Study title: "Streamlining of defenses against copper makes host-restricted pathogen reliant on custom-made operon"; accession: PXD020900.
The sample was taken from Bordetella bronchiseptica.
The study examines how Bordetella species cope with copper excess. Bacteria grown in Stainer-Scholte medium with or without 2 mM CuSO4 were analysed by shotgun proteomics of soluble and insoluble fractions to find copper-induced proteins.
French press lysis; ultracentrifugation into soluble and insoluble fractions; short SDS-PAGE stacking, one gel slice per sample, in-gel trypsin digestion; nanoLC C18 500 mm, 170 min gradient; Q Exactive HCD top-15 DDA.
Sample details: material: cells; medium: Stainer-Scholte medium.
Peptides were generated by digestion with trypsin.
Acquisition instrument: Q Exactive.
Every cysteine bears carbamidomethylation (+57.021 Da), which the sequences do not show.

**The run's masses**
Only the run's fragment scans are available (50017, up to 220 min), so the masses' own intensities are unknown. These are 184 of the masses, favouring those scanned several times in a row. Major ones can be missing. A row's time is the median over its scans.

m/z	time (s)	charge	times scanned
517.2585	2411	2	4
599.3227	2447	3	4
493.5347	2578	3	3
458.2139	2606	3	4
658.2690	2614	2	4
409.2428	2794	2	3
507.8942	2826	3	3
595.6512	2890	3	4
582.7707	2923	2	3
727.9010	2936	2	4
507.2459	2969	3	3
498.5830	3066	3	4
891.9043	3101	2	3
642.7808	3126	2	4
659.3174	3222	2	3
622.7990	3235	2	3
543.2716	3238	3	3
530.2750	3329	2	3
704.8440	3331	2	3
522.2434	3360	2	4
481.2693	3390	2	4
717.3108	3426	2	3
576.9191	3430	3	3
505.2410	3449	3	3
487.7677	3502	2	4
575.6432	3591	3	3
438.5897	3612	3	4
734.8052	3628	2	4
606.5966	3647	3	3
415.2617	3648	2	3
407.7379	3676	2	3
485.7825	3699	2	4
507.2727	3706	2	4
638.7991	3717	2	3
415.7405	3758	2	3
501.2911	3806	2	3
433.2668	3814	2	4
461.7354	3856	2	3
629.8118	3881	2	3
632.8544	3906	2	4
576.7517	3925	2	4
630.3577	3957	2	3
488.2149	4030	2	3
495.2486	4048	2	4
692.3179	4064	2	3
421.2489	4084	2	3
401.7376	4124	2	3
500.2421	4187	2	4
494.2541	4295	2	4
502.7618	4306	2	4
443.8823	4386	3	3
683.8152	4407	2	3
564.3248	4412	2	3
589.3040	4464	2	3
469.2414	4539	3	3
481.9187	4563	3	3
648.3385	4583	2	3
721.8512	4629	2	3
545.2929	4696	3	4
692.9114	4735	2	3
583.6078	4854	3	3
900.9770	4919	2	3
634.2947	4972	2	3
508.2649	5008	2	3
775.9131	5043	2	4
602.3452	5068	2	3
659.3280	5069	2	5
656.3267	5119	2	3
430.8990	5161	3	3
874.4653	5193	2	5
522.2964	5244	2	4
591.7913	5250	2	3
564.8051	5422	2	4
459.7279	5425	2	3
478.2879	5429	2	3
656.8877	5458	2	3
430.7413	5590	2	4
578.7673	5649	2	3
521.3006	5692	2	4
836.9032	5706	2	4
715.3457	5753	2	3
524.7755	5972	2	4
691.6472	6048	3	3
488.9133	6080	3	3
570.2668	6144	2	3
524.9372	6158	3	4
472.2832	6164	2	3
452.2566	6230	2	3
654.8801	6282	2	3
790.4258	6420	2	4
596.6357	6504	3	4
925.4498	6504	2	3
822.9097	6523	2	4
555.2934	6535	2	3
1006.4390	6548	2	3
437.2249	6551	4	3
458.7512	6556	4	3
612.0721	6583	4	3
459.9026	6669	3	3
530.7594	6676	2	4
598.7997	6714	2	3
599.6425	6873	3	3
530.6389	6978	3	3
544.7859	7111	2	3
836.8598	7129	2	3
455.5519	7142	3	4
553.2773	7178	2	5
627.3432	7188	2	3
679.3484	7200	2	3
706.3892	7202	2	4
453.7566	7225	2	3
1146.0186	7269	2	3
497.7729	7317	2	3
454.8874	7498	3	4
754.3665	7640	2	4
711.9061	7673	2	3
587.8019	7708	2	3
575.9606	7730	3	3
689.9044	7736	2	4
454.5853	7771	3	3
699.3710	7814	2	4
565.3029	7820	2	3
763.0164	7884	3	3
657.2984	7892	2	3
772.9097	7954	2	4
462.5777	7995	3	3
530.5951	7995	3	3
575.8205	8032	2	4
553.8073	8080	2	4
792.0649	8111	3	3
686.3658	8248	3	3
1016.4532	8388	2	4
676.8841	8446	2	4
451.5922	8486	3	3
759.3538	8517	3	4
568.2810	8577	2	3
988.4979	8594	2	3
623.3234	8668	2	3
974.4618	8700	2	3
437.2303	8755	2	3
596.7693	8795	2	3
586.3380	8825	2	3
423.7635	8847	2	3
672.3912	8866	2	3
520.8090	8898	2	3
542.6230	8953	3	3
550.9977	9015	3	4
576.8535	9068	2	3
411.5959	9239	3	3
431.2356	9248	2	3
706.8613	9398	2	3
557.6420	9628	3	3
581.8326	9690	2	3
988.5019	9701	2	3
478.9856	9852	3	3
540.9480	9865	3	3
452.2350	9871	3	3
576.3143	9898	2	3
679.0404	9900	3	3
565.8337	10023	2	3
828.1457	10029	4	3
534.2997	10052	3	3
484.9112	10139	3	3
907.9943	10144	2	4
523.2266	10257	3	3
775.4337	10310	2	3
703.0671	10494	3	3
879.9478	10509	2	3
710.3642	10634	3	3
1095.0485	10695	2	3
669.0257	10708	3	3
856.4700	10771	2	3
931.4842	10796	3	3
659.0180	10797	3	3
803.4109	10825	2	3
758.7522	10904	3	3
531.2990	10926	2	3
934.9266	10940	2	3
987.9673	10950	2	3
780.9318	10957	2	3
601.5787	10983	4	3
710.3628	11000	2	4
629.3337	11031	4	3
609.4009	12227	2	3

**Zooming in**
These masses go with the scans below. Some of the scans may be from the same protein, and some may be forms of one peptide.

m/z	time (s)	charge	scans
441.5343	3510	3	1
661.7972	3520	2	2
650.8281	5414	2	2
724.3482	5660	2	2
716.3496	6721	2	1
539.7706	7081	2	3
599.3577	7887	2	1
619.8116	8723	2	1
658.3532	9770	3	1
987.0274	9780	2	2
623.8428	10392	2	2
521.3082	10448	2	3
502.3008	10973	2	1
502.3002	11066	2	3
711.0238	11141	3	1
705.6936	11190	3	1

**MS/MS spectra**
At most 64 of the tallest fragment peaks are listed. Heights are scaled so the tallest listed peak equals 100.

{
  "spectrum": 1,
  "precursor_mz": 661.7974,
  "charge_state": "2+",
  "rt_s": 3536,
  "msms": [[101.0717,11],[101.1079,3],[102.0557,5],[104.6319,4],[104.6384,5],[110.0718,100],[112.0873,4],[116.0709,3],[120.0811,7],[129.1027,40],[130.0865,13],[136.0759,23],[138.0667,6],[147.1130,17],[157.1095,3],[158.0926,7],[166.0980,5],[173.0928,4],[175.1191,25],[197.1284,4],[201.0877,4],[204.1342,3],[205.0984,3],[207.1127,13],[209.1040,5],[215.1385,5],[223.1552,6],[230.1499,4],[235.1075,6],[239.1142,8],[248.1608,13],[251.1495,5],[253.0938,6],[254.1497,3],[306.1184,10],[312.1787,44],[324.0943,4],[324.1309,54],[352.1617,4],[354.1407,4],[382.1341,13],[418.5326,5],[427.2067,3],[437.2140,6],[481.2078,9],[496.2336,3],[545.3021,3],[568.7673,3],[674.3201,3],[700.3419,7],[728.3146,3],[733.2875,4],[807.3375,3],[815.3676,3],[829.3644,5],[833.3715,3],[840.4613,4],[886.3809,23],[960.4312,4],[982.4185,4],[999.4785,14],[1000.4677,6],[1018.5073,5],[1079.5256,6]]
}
Peak assignments: y(1)+ = 175.1191 | y(2)+ = 312.1787 | y(3)+ = 427.2067 | y(5)+ = 728.3146 | y(6)+ = 829.3644 | y(7)+ = 886.3809 | y(8)+ = 999.4785 | y(9)++ = 568.7673 | b(3)+ = 324.1309 | b(4)+ = 437.2140 | y(1)-H2O+ = 157.1095 | y(1)-NH3+ = 158.0926 | b(3)-H2O+ = 306.1184 | int AH = 209.1040 | int HI-CO = 223.1552 | int HI = 251.1495 | int DH = 253.0938 | H immonium = 110.0718 | R-NH3 immonium = 112.0873
Possible sequences:
#1 DAHIGTWDDHR	0.99
Protein: 3-phosphoshikimate 1-carboxyvinyltransferase (aroA, Q9RND7)

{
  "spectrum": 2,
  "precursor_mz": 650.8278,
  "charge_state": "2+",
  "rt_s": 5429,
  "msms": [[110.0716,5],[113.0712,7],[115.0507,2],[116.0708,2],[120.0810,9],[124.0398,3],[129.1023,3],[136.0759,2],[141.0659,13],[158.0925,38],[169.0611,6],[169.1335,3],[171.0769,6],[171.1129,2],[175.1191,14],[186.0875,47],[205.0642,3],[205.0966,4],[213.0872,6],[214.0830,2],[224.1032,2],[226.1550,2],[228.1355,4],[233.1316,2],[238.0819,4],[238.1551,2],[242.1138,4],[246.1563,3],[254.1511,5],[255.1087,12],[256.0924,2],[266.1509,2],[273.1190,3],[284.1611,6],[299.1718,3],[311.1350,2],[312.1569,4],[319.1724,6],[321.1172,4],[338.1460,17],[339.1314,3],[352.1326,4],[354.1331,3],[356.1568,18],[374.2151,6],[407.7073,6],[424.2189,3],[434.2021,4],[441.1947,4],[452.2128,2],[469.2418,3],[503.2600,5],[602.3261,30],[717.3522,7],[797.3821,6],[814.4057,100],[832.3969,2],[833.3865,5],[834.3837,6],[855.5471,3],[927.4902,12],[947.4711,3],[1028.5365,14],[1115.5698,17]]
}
Peak assignments: y(1)+ = 175.1191 | y(2)+ = 246.1563 | y(3)+ = 374.2151 | y(4)+ = 503.2600 | y(5)+ = 602.3261 | y(6)+ = 717.3522 | y(7)+ = 814.4057 | y(7)++ = 407.7073 | y(8)+ = 927.4902 | y(9)+ = 1028.5365 | y(10)+ = 1115.5698 | b(2)+ = 186.0875 | b(3)+ = 273.1190 | y(7)-NH3+ = 797.3821 | b(2)-NH3+ = 169.0611 | b(3)-H2O+ = 255.1087 | b(3)-NH3+ = 256.0924 | b(4)-H2O+ = 356.1568 | b(5)-H2O+ = 469.2418 | a(2)+ = 158.0925 | int PD = 213.0872 | int PDV = 312.1569
Possible sequences:
#1 NASTLPDVEQAR	0.99
Protein: Protein-L-isoaspartate O-methyltransferase (L490_4284, A0ABR4RJD0)

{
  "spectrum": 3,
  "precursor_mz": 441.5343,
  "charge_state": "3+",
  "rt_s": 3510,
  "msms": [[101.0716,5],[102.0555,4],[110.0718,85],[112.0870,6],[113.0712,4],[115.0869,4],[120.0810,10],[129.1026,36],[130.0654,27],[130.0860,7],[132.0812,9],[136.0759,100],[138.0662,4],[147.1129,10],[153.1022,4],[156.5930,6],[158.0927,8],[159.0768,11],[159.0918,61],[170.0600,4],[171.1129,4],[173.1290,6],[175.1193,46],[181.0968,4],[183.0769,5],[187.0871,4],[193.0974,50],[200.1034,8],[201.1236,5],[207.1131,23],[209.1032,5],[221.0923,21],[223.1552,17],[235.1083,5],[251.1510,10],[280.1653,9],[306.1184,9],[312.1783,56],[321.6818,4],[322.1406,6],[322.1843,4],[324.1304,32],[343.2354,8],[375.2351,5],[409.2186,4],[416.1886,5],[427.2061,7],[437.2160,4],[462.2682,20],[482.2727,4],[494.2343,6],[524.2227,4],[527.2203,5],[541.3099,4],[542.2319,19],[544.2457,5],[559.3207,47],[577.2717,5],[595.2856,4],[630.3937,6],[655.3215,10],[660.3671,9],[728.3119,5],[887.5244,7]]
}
The same neutral mass as scan 1, at another charge and at about the same time. Recurring here: scan 1's b(3)+, b(4)+, y(1)+, y(2)+, y(3)+ and y(5)+.
Peak assignments: y(1)+ = 175.1193 | y(2)+ = 312.1783 | y(2)++ = 156.5930 | y(3)+ = 427.2061 | y(4)+ = 542.2319 | y(5)+ = 728.3119 | b(3)+ = 324.1304 | b(4)+ = 437.2160 | b(5)+ = 494.2343 | b(6)+ = 595.2856 | y(1)-NH3+ = 158.0927 | y(4)-H2O+ = 524.2227 | b(3)-H2O+ = 306.1184 | b(6)-H2O+ = 577.2717 | a(2)+ = 159.0768 | a(4)+ = 409.2186 | H immonium = 110.0718 | R-NH3 immonium = 112.0870 | W immonium = 159.0918
Possible sequences:
#1 DAHIGTWDDHR	0.99
Protein: 3-phosphoshikimate 1-carboxyvinyltransferase (aroA, Q9RND7)

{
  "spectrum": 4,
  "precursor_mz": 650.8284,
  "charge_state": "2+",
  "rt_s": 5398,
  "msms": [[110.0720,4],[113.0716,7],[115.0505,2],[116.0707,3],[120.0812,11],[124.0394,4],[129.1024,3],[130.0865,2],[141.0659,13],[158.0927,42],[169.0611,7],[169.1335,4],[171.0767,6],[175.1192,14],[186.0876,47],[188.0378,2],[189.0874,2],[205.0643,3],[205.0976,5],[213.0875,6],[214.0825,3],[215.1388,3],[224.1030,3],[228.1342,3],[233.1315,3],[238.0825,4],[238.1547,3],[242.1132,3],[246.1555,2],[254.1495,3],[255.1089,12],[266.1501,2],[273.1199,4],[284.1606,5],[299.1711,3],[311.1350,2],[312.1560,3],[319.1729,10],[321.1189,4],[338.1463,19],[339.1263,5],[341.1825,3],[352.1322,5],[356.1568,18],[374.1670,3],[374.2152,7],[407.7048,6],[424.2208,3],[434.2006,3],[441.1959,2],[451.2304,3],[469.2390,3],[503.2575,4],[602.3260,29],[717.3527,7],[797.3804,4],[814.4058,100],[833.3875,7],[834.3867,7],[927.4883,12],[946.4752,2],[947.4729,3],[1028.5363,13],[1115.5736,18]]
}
Same precursor as scan 2. Shared peaks include scan 2's y(4)+, y(5)+, y(6)+, y(7)+, y(7)++, y(8)+, y(9)+ and y(10)+.
Peak assignments: y(1)+ = 175.1192 | y(2)+ = 246.1555 | y(3)+ = 374.2152 | y(4)+ = 503.2575 | y(5)+ = 602.3260 | y(6)+ = 717.3527 | y(7)+ = 814.4058 | y(7)++ = 407.7048 | y(8)+ = 927.4883 | y(9)+ = 1028.5363 | y(10)+ = 1115.5736 | b(2)+ = 186.0876 | b(3)+ = 273.1199 | b(4)+ = 374.1670 | y(7)-NH3+ = 797.3804 | b(2)-NH3+ = 169.0611 | b(3)-H2O+ = 255.1089 | b(4)-H2O+ = 356.1568 | b(5)-H2O+ = 469.2390 | a(2)+ = 158.0927 | int ST-H2O = 171.0767 | int ST = 189.0874 | int PD = 213.0875 | int TL = 215.1388 | int PDV = 312.1560 | int PDVE = 441.1959
Possible sequences:
#1 NASTLPDVEQAR	0.99
Protein: Protein-L-isoaspartate O-methyltransferase (L490_4284, A0ABR4RJD0)

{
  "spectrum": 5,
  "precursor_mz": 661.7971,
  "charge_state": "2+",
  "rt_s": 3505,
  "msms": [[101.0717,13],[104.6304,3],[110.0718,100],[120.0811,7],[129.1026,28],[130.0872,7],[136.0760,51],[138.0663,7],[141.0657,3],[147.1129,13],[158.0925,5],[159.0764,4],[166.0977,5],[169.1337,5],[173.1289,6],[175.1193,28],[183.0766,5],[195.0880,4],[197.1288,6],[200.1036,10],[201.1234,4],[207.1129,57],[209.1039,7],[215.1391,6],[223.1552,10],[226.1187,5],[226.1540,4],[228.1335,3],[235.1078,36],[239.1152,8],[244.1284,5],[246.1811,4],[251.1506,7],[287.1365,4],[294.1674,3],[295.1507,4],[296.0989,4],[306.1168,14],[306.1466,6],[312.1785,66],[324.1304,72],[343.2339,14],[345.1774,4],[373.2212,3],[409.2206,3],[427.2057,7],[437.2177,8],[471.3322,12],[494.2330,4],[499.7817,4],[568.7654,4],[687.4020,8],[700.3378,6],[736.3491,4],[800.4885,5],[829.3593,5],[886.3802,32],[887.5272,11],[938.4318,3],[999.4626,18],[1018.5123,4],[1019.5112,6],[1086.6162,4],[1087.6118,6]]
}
Same precursor as scan 1. Recurring here: scan 1's b(4)+, y(1)+, y(2)+, y(3)+, y(6)+, y(7)+, y(8)+ and y(9)++.
Peak assignments: y(1)+ = 175.1193 | y(2)+ = 312.1785 | y(3)+ = 427.2057 | y(6)+ = 829.3593 | y(7)+ = 886.3802 | y(8)+ = 999.4626 | y(9)++ = 568.7654 | b(3)+ = 324.1304 | b(4)+ = 437.2177 | b(5)+ = 494.2330 | y(1)-NH3+ = 158.0925 | y(2)-H2O+ = 294.1674 | y(2)-NH3+ = 295.1507 | b(3)-H2O+ = 306.1168 | a(2)+ = 159.0764 | a(4)+ = 409.2206 | int AH = 209.1039 | int HI-CO = 223.1552 | int HI = 251.1506 | H immonium = 110.0718
Possible sequences:
#1 DAHIGTWDDHR	0.99
Protein: 3-phosphoshikimate 1-carboxyvinyltransferase (aroA, Q9RND7)

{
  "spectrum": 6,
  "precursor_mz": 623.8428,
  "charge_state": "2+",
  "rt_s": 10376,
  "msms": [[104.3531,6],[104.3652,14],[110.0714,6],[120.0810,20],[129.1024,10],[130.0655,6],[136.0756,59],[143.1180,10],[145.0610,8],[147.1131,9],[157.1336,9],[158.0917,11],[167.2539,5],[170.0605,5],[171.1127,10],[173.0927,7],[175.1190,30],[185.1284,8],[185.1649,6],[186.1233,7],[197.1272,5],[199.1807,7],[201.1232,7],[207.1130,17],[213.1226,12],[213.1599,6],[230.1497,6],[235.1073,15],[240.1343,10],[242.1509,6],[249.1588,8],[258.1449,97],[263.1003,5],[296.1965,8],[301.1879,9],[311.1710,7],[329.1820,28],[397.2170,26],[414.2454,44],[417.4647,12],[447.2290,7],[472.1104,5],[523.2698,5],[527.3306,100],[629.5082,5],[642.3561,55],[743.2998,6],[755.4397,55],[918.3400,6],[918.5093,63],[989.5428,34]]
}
Peak assignments: y(1)+ = 175.1190 | y(4)+ = 414.2454 | y(5)+ = 527.3306 | y(6)+ = 642.3561 | y(7)+ = 755.4397 | y(8)+ = 918.5093 | y(9)+ = 989.5428 | b(2)+ = 145.0610 | b(3)+ = 258.1449 | b(4)+ = 329.1820 | y(1)-NH3+ = 158.0917 | y(4)-NH3+ = 397.2170 | b(3)-H2O+ = 240.1343 | b(4)-H2O+ = 311.1710 | a(3)+ = 230.1497 | a(4)+ = 301.1879 | int GL-CO = 143.1180 | int LA-CO = 157.1336 | int GL = 171.1127 | int LA = 185.1284 | int AY-CO = 207.1130 | int AY = 235.1073 | int GLA = 242.1509 | Y immonium = 136.0756
Possible sequences:
#1 SGLAYLDLPAAR	0.99
Protein: 3-phosphoshikimate 1-carboxyvinyltransferase (aroA, Q9RND7)

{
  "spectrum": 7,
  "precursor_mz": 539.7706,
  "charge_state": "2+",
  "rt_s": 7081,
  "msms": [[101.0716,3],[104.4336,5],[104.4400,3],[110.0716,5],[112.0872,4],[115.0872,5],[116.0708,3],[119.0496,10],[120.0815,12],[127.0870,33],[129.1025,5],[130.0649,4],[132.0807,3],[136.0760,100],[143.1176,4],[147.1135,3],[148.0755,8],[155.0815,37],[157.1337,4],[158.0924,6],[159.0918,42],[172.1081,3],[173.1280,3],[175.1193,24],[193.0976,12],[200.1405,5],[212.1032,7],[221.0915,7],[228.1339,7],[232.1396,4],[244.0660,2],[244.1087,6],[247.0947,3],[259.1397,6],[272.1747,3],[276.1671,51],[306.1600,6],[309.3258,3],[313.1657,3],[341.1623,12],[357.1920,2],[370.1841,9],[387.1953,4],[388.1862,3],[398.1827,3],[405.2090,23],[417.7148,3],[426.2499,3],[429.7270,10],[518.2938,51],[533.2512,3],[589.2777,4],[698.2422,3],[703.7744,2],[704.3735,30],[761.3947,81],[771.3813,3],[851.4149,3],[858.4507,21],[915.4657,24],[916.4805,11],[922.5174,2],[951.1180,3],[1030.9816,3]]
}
Peak assignments: y(1)+ = 175.1193 | y(2)+ = 276.1671 | y(3)+ = 405.2090 | y(4)+ = 518.2938 | y(5)+ = 704.3735 | y(6)+ = 761.3947 | y(7)+ = 858.4507 | y(7)++ = 429.7270 | y(8)+ = 915.4657 | b(2)+ = 221.0915 | y(1)-NH3+ = 158.0924 | y(2)-NH3+ = 259.1397 | y(3)-H2O+ = 387.1953 | y(3)-NH3+ = 388.1862 | a(2)+ = 193.0976 | int GP-CO = 127.0870 | int GP = 155.0815 | int GPG = 212.1032 | int GW = 244.1087 | int PGW = 341.1623 | int GWI = 357.1920 | int GPGW = 398.1827 | R-NH3 immonium = 112.0872 | Y immonium = 136.0760 | W immonium = 159.0918
Possible sequences:
#1 YGPGWIETR	0.99
Protein: 3-phosphoshikimate 1-carboxyvinyltransferase (aroA, Q9RND7)

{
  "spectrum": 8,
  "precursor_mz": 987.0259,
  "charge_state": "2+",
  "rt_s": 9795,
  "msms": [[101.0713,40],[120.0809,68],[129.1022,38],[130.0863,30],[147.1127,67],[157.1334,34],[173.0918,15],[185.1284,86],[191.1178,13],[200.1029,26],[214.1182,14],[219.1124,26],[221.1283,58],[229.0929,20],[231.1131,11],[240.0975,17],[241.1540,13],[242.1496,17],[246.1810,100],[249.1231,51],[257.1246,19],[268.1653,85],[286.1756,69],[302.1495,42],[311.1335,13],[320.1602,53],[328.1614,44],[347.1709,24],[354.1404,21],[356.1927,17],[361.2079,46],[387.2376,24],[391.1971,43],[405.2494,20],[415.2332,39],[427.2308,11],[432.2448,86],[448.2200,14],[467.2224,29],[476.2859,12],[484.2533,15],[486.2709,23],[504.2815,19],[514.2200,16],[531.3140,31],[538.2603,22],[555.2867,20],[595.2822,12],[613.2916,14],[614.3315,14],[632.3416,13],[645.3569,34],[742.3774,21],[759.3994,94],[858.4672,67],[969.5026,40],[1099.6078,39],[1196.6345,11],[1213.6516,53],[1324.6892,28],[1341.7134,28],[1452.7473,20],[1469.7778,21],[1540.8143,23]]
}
Peak assignments: y(1)+ = 147.1127 | y(2)+ = 246.1810 | y(3)+ = 361.2079 | y(4)+ = 432.2448 | y(5)+ = 531.3140 | y(6)+ = 645.3569 | y(7)+ = 759.3994 | y(8)+ = 858.4672 | y(10)+ = 1099.6078 | y(11)+ = 1213.6516 | y(12)+ = 1341.7134 | y(13)+ = 1469.7778 | y(14)+ = 1540.8143 | b(2)+ = 185.1284 | b(3)+ = 286.1756 | b(5)+ = 504.2815 | b(6)+ = 632.3416 | y(1)-H2O+ = 129.1022 | y(1)-NH3+ = 130.0863 | y(12)-NH3+ = 1324.6892 | y(13)-NH3+ = 1452.7473 | b(3)-H2O+ = 268.1653 | b(4)-H2O+ = 415.2332 | b(5)-H2O+ = 486.2709 | b(6)-H2O+ = 614.3315 | b(11)-H2O+ = 1196.6345 | a(2)+ = 157.1334 | a(5)+ = 476.2859 | int AT = 173.0918 | int FA-CO = 191.1178 | int AQ = 200.1029 | int VN = 214.1182 | int FA = 219.1124 | int TF-CO = 221.1283 | int NN = 229.0929 | int TF-H2O = 231.1131 | int LQ = 242.1496 | int TF = 249.1231 | int QQ = 257.1246 | int ATF-H2O = 302.1495 | int ATF = 320.1602 | int AQQ = 328.1614 | int FAQ = 347.1709 | int QNL = 356.1927 | int ATFA = 391.1971 | int VNNV = 427.2308 | int TFAQ = 448.2200 | int QQNL = 484.2533 | Q immonium = 101.0713 | F immonium = 120.0809
Possible sequences:
#1 LATFAQQNLQVNNVADVK	0.99
Protein: Protein-L-isoaspartate O-methyltransferase (L490_4284, A0ABR4RJD0)

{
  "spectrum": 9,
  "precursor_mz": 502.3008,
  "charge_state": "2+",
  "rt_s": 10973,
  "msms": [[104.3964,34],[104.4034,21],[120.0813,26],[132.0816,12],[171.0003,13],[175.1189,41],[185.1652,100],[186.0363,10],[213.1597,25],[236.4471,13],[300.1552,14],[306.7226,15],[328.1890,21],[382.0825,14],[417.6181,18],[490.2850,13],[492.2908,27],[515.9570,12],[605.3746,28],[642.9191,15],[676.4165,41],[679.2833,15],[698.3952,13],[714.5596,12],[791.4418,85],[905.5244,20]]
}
Peak assignments: y(1)+ = 175.1189 | y(4)+ = 492.2908 | y(5)+ = 605.3746 | y(6)+ = 676.4165 | y(7)+ = 791.4418 | b(2)+ = 213.1597 | b(3)+ = 328.1890 | a(2)+ = 185.1652 | int LDA = 300.1552 | F immonium = 120.0813
Possible sequences:
#1 VLDALFAVR	0.99
Protein: Protein-L-isoaspartate O-methyltransferase (L490_4284, A0ABR4RJD0)

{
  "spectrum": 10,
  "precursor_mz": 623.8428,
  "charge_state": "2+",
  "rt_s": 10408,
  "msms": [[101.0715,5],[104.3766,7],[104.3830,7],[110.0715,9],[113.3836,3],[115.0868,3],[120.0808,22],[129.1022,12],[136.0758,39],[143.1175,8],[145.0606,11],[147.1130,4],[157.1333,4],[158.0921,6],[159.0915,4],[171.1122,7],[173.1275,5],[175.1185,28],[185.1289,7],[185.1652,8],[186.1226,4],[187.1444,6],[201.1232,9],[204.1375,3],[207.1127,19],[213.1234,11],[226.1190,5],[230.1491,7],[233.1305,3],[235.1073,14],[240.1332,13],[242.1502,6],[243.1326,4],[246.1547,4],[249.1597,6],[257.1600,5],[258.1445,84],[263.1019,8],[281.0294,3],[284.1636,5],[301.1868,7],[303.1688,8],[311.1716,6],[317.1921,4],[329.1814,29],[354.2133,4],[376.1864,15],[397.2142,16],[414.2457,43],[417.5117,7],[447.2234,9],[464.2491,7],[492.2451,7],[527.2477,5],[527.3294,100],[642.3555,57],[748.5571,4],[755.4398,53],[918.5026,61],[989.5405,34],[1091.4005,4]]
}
The same precursor as scan 6. Shared peaks include that scan's b(4)+, y(1)+, y(4)+, y(5)+, y(6)+, y(7)+, y(8)+ and y(9)+.
Peak assignments: y(1)+ = 175.1185 | y(2)+ = 246.1547 | y(3)+ = 317.1921 | y(4)+ = 414.2457 | y(5)+ = 527.3294 | y(6)+ = 642.3555 | y(7)+ = 755.4398 | y(8)+ = 918.5026 | y(9)+ = 989.5405 | b(2)+ = 145.0606 | b(3)+ = 258.1445 | b(4)+ = 329.1814 | b(5)+ = 492.2451 | y(1)-NH3+ = 158.0921 | y(4)-NH3+ = 397.2142 | b(3)-H2O+ = 240.1332 | b(4)-H2O+ = 311.1716 | a(3)+ = 230.1491 | a(4)+ = 301.1868 | a(5)+ = 464.2491 | int GL-CO = 143.1175 | int LA-CO = 157.1333 | int GL = 171.1122 | int LA = 185.1289 | int AY-CO = 207.1127 | int AY = 235.1073 | int GLA = 242.1502 | Y immonium = 136.0758
Possible sequences:
#1 SGLAYLDLPAAR	0.99
Protein: 3-phosphoshikimate 1-carboxyvinyltransferase (aroA, Q9RND7)

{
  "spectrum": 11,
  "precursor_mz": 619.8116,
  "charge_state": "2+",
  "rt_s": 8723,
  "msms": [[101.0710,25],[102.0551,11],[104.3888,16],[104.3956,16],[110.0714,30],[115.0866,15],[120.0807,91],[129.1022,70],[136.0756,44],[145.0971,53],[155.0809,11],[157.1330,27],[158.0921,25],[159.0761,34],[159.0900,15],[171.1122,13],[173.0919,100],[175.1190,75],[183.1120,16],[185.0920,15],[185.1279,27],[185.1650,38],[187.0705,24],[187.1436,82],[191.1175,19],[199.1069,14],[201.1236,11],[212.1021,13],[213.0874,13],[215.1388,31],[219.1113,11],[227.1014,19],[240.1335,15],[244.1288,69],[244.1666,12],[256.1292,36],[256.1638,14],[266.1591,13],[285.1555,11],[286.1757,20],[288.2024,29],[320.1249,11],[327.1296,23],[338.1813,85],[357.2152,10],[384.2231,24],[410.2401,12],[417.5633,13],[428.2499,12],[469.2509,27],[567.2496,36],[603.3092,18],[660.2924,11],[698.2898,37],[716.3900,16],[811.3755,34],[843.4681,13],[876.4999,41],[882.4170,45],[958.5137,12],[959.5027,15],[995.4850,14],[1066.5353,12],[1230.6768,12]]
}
Peak assignments: y(1)+ = 175.1190 | y(2)+ = 338.1813 | y(5)+ = 567.2496 | y(6)+ = 698.2898 | y(7)+ = 811.3755 | y(8)+ = 882.4170 | y(9)+ = 995.4850 | y(10)+ = 1066.5353 | b(2)+ = 173.0919 | b(3)+ = 244.1288 | b(4)+ = 357.2152 | b(5)+ = 428.2499 | y(1)-NH3+ = 158.0921 | b(2)-H2O+ = 155.0809 | b(5)-H2O+ = 410.2401 | a(2)+ = 145.0971 | int AAL = 256.1638 | Y immonium = 136.0756
Possible sequences:
#1 TAALALMGGDYR	0.99
Protein: 3-phosphoshikimate 1-carboxyvinyltransferase (aroA, Q9RND7)

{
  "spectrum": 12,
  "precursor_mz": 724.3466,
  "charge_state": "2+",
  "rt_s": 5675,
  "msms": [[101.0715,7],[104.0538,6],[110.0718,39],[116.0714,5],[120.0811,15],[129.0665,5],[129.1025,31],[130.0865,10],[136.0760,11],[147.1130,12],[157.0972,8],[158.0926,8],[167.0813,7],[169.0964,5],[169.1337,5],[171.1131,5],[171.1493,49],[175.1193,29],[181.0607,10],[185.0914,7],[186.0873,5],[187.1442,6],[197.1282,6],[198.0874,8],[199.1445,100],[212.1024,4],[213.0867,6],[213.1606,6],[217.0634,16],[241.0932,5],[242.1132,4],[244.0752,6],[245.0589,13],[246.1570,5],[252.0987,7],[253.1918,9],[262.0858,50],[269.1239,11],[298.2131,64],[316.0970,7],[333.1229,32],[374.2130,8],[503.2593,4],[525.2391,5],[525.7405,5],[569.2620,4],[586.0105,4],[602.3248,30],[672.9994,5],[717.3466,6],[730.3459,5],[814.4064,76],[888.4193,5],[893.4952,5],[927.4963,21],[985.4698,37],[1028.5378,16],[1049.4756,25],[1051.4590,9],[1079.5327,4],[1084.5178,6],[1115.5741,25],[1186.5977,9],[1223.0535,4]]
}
Compared with scan 4, this peptide measures about 147.04 Da heavier. The peaks in common include scan 4's y(3)+, y(4)+, y(5)+, y(6)+, y(7)+, y(8)+, y(9)+ and y(10)+. Moved by the same mass: scan 4's b(2)+ to 333.1229 (b(3)+ here).
Peak assignments: y(1)+ = 175.1193 | y(2)+ = 246.1570 | y(3)+ = 374.2130 | y(4)+ = 503.2593 | y(5)+ = 602.3248 | y(6)+ = 717.3466 | y(7)+ = 814.4064 | y(8)+ = 927.4963 | y(9)+ = 1028.5378 | y(10)+ = 1115.5741 | y(11)+ = 1186.5977 | b(2)+ = 262.0858 | b(3)+ = 333.1229 | y(1)-NH3+ = 158.0926 | b(2)-CH4SO+ = 198.0874 | b(2)-H2O+ = 244.0752 | b(2)-NH3+ = 245.0589 | b(3)-CH4SO+ = 269.1239 | b(3)-NH3+ = 316.0970 | Q immonium = 101.0715 | M immonium = 104.0538
Possible sequences:
#1 M[Oxidation]NASTLPDVEQAR	0.99
Protein: Protein-L-isoaspartate O-methyltransferase (L490_4284, A0ABR4RJD0)

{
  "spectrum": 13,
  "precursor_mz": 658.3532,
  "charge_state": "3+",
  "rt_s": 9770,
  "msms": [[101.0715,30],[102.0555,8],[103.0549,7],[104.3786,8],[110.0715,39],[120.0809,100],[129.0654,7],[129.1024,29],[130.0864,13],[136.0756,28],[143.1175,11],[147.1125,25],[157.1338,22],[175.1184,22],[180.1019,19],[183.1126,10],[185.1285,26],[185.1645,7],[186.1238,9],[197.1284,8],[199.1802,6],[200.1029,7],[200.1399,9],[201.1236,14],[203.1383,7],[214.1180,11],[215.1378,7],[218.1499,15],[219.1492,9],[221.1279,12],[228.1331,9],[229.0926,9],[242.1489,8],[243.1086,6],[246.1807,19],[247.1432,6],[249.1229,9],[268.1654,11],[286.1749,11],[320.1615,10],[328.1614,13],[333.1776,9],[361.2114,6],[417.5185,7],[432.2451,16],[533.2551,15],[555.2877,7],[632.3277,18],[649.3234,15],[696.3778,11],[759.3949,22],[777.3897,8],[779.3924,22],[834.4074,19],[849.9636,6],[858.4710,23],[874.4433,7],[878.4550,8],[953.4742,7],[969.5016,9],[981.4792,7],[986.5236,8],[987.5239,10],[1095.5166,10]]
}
Same neutral mass as scan 8, in a different charge state and at about the same time. Shared peaks include scan 8's b(2)+, b(3)+, y(1)+, y(2)+, y(3)+, y(4)+, y(7)+ and y(8)+.
Peak assignments: y(1)+ = 147.1125 | y(2)+ = 246.1807 | y(3)+ = 361.2114 | y(4)+ = 432.2451 | y(7)+ = 759.3949 | y(8)+ = 858.4710 | y(9)+ = 986.5236 | b(2)+ = 185.1285 | b(3)+ = 286.1749 | b(8)+ = 874.4433 | b(9)+ = 987.5239 | y(1)-H2O+ = 129.1024 | y(1)-NH3+ = 130.0864 | b(3)-H2O+ = 268.1654 | b(9)-H2O+ = 969.5016 | a(2)+ = 157.1338 | int ATF = 320.1615 | int AQQ = 328.1614 | Q immonium = 101.0715 | F immonium = 120.0809
Possible sequences:
#1 LATFAQQNLQVNNVADVK	0.99
Protein: Protein-L-isoaspartate O-methyltransferase (L490_4284, A0ABR4RJD0)
Probably co-isolated: RYLSEQGFNVFVAEDAK (3+, m/z 658.33): y(2)+ = 218.1499 | y(3)+ = 333.1776 | y(5)+ = 533.2551 | y(6)+ = 632.3277 | b(6)+ = 777.3897 | y(7)+ = 779.3924 | b(7)+ = 834.4074 | y(8)+ = 878.4550 | b(8)+ = 981.4792 | b(9)+ = 1095.5166

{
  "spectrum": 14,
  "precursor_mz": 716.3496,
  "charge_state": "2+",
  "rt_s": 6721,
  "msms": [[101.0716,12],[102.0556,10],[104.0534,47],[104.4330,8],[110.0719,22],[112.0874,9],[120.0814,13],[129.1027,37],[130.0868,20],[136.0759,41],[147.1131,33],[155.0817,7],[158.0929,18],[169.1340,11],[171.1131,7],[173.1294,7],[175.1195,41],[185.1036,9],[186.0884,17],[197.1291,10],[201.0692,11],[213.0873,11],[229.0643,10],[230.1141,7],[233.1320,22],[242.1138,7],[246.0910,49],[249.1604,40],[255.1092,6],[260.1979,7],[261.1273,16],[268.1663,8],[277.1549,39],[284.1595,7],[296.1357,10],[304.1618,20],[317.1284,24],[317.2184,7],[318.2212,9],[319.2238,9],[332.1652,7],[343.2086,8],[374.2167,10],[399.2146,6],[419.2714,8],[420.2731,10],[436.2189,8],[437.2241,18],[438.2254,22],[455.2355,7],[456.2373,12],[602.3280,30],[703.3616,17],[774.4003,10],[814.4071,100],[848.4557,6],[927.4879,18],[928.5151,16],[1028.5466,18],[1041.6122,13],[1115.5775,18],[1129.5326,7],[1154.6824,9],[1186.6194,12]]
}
Compared with scan 12, this peptide measures about 15.99 Da lighter. Recurring here: scan 12's y(1)+, y(3)+, y(5)+, y(7)+, y(8)+, y(9)+, y(10)+ and y(11)+. Moved by the same mass: scan 12's b(2)+ to 246.0910, b(3)+ to 317.1284.
Peak assignments: y(1)+ = 175.1195 | y(3)+ = 374.2167 | y(5)+ = 602.3280 | y(7)+ = 814.4071 | y(8)+ = 927.4879 | y(9)+ = 1028.5466 | y(10)+ = 1115.5775 | y(11)+ = 1186.6194 | b(2)+ = 246.0910 | b(3)+ = 317.1284 | y(1)-NH3+ = 158.0929 | b(2)-NH3+ = 229.0643 | Q immonium = 101.0716 | E immonium = 102.0556 | M immonium = 104.0534 | R-NH3 immonium = 112.0874
Possible sequences:
#1 MNASTLPDVEQAR	0.99
Protein: Protein-L-isoaspartate O-methyltransferase (L490_4284, A0ABR4RJD0)

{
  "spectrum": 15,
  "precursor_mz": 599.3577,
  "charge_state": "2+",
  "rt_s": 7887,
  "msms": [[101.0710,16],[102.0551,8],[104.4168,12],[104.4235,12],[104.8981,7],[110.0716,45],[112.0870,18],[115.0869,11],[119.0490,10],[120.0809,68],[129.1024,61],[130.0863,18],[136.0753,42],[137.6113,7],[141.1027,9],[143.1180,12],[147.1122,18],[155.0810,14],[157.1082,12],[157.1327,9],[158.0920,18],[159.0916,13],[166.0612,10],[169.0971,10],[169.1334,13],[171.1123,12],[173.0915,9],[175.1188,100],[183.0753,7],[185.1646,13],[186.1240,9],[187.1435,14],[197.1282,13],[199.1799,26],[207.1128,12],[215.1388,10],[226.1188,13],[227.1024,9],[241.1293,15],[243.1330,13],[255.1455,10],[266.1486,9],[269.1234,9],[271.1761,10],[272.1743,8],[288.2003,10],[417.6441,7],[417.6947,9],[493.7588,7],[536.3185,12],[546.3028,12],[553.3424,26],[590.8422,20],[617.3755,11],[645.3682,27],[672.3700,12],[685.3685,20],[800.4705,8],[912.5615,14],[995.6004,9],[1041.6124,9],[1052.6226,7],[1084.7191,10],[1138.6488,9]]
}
Peak assignments: y(1)+ = 175.1188 | y(2)+ = 288.2003 | y(5)+ = 553.3424 | y(8)+ = 912.5615 | y(9)+ = 1041.6124 | b(4)+ = 546.3028 | b(5)+ = 645.3682 | y(1)-H2O+ = 157.1082 | y(1)-NH3+ = 158.0920 | y(2)-NH3+ = 271.1761 | y(5)-NH3+ = 536.3185 | b(2)-NH3+ = 269.1234 | a(5)+ = 617.3755 | prec-NH3++ = 590.8422 | int PPA = 266.1486 | E immonium = 102.0551 | R-NH3 immonium = 112.0870 | F immonium = 120.0809
Possible sequences:
#1 RELFVPPALR	0.99
Protein: Protein-L-isoaspartate O-methyltransferase (L490_4284, A0ABR4RJD0)

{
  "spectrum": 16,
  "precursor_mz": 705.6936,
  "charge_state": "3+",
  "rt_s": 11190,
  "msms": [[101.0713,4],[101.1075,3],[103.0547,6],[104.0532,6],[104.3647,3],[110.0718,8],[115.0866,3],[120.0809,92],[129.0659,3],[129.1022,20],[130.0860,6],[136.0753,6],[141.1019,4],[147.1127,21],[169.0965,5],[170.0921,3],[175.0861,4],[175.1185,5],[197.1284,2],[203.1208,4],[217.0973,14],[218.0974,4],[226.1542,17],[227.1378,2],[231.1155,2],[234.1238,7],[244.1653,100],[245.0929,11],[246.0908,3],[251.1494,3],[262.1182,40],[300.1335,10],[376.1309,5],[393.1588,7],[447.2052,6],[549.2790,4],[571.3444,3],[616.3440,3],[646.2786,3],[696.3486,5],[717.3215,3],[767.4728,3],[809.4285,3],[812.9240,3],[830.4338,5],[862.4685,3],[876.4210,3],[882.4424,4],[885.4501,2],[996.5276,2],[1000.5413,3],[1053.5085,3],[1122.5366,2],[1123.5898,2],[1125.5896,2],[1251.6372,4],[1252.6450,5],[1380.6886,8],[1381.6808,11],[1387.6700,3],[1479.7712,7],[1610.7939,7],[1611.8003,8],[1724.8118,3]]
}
Peak assignments: y(1)+ = 147.1127 | y(2)+ = 244.1653 | y(5)+ = 571.3444 | b(2)+ = 262.1182 | b(3)+ = 393.1588 | y(1)-H2O+ = 129.1022 | y(1)-NH3+ = 130.0860 | y(2)-H2O+ = 226.1542 | y(2)-NH3+ = 227.1378 | b(2)-NH3+ = 245.0929 | b(3)-NH3+ = 376.1309 | a(2)+ = 234.1238 | int MV-CO = 203.1208 | int NM-CO = 218.0974 | int MV = 231.1155 | int NM = 246.0908 | Q immonium = 101.0713 | K immonium = 101.1075 | M immonium = 104.0532 | F immonium = 120.0809
Possible sequences:
#1 FNMVEQQIRPWDVLDPK	0.90
Protein: Protein-L-isoaspartate O-methyltransferase (L490_4284, A0ABR4RJD0)

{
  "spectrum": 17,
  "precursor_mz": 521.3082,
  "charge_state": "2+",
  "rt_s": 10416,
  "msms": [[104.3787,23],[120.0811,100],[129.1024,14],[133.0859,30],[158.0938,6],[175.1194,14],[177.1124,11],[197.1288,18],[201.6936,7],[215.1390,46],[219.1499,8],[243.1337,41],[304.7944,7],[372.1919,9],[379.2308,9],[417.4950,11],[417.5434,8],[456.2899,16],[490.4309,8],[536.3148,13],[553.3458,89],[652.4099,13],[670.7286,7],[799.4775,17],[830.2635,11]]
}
Peak assignments: y(1)+ = 175.1194 | y(4)+ = 456.2899 | y(5)+ = 553.3458 | y(6)+ = 652.4099 | y(7)+ = 799.4775 | b(2)+ = 243.1337 | y(1)-NH3+ = 158.0938 | y(5)-NH3+ = 536.3148 | b(3)-H2O+ = 372.1919 | a(2)+ = 215.1390 | int VP = 197.1288 | int PPAL = 379.2308 | F immonium = 120.0811
Possible sequences:
#1 ELFVPPALR	0.99
Protein: Protein-L-isoaspartate O-methyltransferase (L490_4284, A0ABR4RJD0)

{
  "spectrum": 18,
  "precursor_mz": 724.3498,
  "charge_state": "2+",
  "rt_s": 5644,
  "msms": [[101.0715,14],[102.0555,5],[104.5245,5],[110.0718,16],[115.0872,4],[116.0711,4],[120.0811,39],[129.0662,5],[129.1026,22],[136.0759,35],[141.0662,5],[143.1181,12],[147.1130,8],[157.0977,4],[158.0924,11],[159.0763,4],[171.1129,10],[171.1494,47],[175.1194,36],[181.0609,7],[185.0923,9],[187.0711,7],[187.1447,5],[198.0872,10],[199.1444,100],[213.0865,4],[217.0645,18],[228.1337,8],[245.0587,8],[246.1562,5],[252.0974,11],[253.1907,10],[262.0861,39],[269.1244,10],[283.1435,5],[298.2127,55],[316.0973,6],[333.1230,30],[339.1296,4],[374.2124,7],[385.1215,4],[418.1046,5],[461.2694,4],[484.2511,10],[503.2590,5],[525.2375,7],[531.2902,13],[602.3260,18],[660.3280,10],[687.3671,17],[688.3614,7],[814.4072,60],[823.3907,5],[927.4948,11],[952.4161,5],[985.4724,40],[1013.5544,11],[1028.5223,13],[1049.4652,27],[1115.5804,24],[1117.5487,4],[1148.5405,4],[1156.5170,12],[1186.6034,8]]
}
Same precursor as scan 12. Shared peaks include that scan's y(2)+, y(3)+, y(4)+, y(5)+, y(7)+, y(8)+, y(10)+ and y(11)+.
Peak assignments: y(1)+ = 175.1194 | y(2)+ = 246.1562 | y(3)+ = 374.2124 | y(4)+ = 503.2590 | y(5)+ = 602.3260 | y(7)+ = 814.4072 | y(8)+ = 927.4948 | y(10)+ = 1115.5804 | y(11)+ = 1186.6034 | b(2)+ = 262.0861 | b(3)+ = 333.1230 | y(1)-NH3+ = 158.0924 | b(2)-CH4SO+ = 198.0872 | b(2)-NH3+ = 245.0587 | b(3)-CH4SO+ = 269.1244 | b(3)-NH3+ = 316.0973 | Q immonium = 101.0715 | E immonium = 102.0555
Possible sequences:
#1 M[Oxidation]NASTLPDVEQAR	0.99
Protein: Protein-L-isoaspartate O-methyltransferase (L490_4284, A0ABR4RJD0)
Probably co-isolated: VVVVPSAM[Oxidation]AGETNR (2+, m/z 723.37): b(2)+ = 199.1444 | b(3)+ = 298.2127 | y(9)+ = 952.4161 | y(10)+ = 1049.4652 | y(11)+ = 1148.5405

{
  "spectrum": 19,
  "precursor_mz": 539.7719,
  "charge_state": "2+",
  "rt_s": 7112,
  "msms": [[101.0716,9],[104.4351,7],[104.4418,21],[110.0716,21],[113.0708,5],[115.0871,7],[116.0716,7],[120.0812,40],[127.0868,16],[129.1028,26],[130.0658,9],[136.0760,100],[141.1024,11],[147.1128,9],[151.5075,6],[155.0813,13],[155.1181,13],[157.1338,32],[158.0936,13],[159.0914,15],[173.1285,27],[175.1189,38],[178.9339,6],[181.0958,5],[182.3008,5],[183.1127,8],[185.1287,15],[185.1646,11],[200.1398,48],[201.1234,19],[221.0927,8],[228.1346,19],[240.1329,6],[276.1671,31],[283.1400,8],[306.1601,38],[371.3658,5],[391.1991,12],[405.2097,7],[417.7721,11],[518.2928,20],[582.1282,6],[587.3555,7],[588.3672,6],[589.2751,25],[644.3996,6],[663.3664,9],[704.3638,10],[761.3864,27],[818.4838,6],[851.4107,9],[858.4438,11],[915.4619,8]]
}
The same precursor as scan 7. Shared peaks include that scan's y(1)+, y(2)+, y(3)+, y(4)+, y(5)+, y(6)+, y(7)+ and y(8)+.
Peak assignments: y(1)+ = 175.1189 | y(2)+ = 276.1671 | y(3)+ = 405.2097 | y(4)+ = 518.2928 | y(5)+ = 704.3638 | y(6)+ = 761.3864 | y(7)+ = 858.4438 | y(8)+ = 915.4619 | b(2)+ = 221.0927 | y(1)-NH3+ = 158.0936 | Y immonium = 136.0760 | W immonium = 159.0914
Possible sequences:
#1 YGPGWIETR	0.99
Protein: 3-phosphoshikimate 1-carboxyvinyltransferase (aroA, Q9RND7)

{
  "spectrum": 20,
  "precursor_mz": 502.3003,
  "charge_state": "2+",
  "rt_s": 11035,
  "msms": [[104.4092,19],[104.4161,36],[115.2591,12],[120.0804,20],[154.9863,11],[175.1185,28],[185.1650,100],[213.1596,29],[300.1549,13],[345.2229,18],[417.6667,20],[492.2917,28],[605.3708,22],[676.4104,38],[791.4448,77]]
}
Same precursor as scan 9. Shared peaks include that scan's b(2)+, y(1)+, y(4)+, y(5)+, y(6)+ and y(7)+.
Peak assignments: y(1)+ = 175.1185 | y(3)+ = 345.2229 | y(4)+ = 492.2917 | y(5)+ = 605.3708 | y(6)+ = 676.4104 | y(7)+ = 791.4448 | b(2)+ = 213.1596 | a(2)+ = 185.1650 | int LDA = 300.1549 | F immonium = 120.0804
Possible sequences:
#1 VLDALFAVR	0.99
Protein: Protein-L-isoaspartate O-methyltransferase (L490_4284, A0ABR4RJD0)

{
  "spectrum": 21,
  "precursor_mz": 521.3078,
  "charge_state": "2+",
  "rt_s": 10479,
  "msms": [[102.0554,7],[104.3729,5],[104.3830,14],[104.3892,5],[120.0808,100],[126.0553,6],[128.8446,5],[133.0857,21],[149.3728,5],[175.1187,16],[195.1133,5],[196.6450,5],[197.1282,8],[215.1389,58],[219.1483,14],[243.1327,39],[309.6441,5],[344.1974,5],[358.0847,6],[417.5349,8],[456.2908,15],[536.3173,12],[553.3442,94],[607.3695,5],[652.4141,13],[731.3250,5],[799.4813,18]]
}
Same precursor as scan 17. The peaks in common include that scan's b(2)+, y(1)+, y(4)+, y(5)+, y(6)+ and y(7)+.
Peak assignments: y(1)+ = 175.1187 | y(4)+ = 456.2908 | y(5)+ = 553.3442 | y(6)+ = 652.4141 | y(7)+ = 799.4813 | b(2)+ = 243.1327 | y(5)-NH3+ = 536.3173 | a(1)+ = 102.0554 | a(2)+ = 215.1389 | int PP = 195.1133 | int VP = 197.1282 | int FVP = 344.1974 | F immonium = 120.0808
Possible sequences:
#1 ELFVPPALR	0.99
Protein: Protein-L-isoaspartate O-methyltransferase (L490_4284, A0ABR4RJD0)

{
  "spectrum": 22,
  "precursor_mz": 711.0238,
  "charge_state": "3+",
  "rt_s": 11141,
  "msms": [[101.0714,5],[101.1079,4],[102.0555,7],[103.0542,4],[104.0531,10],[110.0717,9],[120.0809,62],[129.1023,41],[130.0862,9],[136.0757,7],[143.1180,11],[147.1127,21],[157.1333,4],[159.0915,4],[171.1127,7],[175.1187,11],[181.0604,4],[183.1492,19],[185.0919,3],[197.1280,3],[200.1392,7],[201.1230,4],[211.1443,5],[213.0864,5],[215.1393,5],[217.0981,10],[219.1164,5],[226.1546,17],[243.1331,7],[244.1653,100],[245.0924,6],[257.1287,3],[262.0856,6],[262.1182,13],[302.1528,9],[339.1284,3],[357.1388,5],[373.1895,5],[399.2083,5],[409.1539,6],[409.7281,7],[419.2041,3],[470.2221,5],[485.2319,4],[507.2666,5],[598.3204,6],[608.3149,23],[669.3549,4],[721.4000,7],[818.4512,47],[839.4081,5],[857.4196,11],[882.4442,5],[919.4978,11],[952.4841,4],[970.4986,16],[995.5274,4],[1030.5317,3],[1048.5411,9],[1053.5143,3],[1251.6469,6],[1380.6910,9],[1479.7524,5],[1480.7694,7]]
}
Compared with scan 16, this peptide measures about 15.99 Da heavier. Recurring here: scan 16's b(2)+, y(1)+ and y(2)+. Moved by the same mass: that scan's b(3)+ to 409.1539.
Peak assignments: y(1)+ = 147.1127 | y(2)+ = 244.1653 | b(2)+ = 262.1182 | b(3)+ = 409.1539 | y(1)-H2O+ = 129.1023 | y(1)-NH3+ = 130.0862 | y(2)-H2O+ = 226.1546 | y(6)-NH3+ = 669.3549 | y(8)-NH3+ = 952.4841 | b(2)-NH3+ = 245.0924 | int VEQQ = 485.2319 | Q immonium = 101.0714 | K immonium = 101.1079 | E immonium = 102.0555 | M immonium = 104.0531 | F immonium = 120.0809 | W immonium = 159.0915
Possible sequences:
#1 FNM[Oxidation]VEQQIRPWDVLDPK	0.90
Protein: Protein-L-isoaspartate O-methyltransferase (L490_4284, A0ABR4RJD0)

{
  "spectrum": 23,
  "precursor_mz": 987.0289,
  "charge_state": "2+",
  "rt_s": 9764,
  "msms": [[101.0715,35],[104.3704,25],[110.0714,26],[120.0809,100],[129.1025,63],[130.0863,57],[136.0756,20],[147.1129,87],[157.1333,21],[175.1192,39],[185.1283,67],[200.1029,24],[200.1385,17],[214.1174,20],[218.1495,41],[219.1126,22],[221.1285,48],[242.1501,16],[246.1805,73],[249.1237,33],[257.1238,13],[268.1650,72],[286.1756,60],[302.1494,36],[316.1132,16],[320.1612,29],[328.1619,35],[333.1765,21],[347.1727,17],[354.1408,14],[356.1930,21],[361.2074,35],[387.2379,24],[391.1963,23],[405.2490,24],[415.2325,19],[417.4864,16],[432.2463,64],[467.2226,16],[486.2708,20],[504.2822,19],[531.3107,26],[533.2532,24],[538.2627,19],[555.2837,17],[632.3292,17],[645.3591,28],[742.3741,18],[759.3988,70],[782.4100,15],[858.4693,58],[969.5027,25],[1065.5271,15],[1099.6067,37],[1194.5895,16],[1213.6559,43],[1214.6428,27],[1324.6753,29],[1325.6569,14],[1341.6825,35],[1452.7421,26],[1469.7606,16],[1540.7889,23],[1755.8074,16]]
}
The same neutral mass as scan 13, at another charge and at about the same time. The peaks in common include scan 13's b(2)+, b(3)+, y(1)+, y(2)+, y(3)+, y(4)+, y(7)+ and y(8)+.
Peak assignments: y(1)+ = 147.1129 | y(2)+ = 246.1805 | y(3)+ = 361.2074 | y(4)+ = 432.2463 | y(5)+ = 531.3107 | y(6)+ = 645.3591 | y(7)+ = 759.3988 | y(8)+ = 858.4693 | y(10)+ = 1099.6067 | y(11)+ = 1213.6559 | y(13)+ = 1469.7606 | y(14)+ = 1540.7889 | b(2)+ = 185.1283 | b(3)+ = 286.1756 | b(5)+ = 504.2822 | b(6)+ = 632.3292 | b(11)+ = 1214.6428 | y(1)-H2O+ = 129.1025 | y(1)-NH3+ = 130.0863 | y(12)-NH3+ = 1324.6753 | y(13)-NH3+ = 1452.7421 | b(3)-H2O+ = 268.1650 | b(4)-H2O+ = 415.2325 | b(5)-H2O+ = 486.2708 | b(7)-H2O+ = 742.3741 | b(9)-H2O+ = 969.5027 | a(2)+ = 157.1333 | int AQ = 200.1029 | int VN = 214.1174 | int FA = 219.1126 | int TF-CO = 221.1285 | int LQ = 242.1501 | int TF = 249.1237 | int QQ = 257.1238 | int ATF-H2O = 302.1494 | int ATF = 320.1612 | int AQQ = 328.1619 | int FAQ = 347.1727 | int QNL = 356.1930 | int ATFA = 391.1963 | Q immonium = 101.0715 | F immonium = 120.0809
Possible sequences:
#1 LATFAQQNLQVNNVADVK	0.99
Protein: Protein-L-isoaspartate O-methyltransferase (L490_4284, A0ABR4RJD0)

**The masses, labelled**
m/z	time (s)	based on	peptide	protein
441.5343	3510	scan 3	DAHIGTWDDHR	aroA
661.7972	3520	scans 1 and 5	DAHIGTWDDHR	aroA
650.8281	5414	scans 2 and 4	NASTLPDVEQAR	Protein-L-isoaspartate O-methyltransferase (A0ABR4RJD0)
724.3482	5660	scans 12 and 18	M[Oxidation]NASTLPDVEQAR	Protein-L-isoaspartate O-methyltransferase (A0ABR4RJD0)
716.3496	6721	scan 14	MNASTLPDVEQAR	Protein-L-isoaspartate O-methyltransferase (A0ABR4RJD0)
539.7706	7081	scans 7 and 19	YGPGWIETR	aroA
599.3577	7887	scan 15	RELFVPPALR	Protein-L-isoaspartate O-methyltransferase (A0ABR4RJD0)
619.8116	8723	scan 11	TAALALMGGDYR	aroA
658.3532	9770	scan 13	LATFAQQNLQVNNVADVK	Protein-L-isoaspartate O-methyltransferase (A0ABR4RJD0)
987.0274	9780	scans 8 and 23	LATFAQQNLQVNNVADVK	Protein-L-isoaspartate O-methyltransferase (A0ABR4RJD0)
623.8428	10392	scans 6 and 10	SGLAYLDLPAAR	aroA
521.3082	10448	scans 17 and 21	ELFVPPALR	Protein-L-isoaspartate O-methyltransferase (A0ABR4RJD0)
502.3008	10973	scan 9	VLDALFAVR	Protein-L-isoaspartate O-methyltransferase (A0ABR4RJD0)
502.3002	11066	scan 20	VLDALFAVR	Protein-L-isoaspartate O-methyltransferase (A0ABR4RJD0)
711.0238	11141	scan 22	FNM[Oxidation]VEQQIRPWDVLDPK	Protein-L-isoaspartate O-methyltransferase (A0ABR4RJD0)
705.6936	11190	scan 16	FNMVEQQIRPWDVLDPK	Protein-L-isoaspartate O-methyltransferase (A0ABR4RJD0)

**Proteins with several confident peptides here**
- Scans 1, 3, 5, 6, 7, 10, 11 and 19: 4 peptides of 3-phosphoshikimate 1-carboxyvinyltransferase (aroA, Q9RND7). These scans cover residues 2-13, 103-114, 295-303 and 390-400 of its 442 residues.
- Scans 2, 4, 8, 9, 12, 13, 14, 15, 16, 17, 18, 20, 21, 22 and 23: 7 peptides of Protein-L-isoaspartate O-methyltransferase (L490_4284, A0ABR4RJD0). These scans cover residues 1-49 and 122-139 of its 226 residues.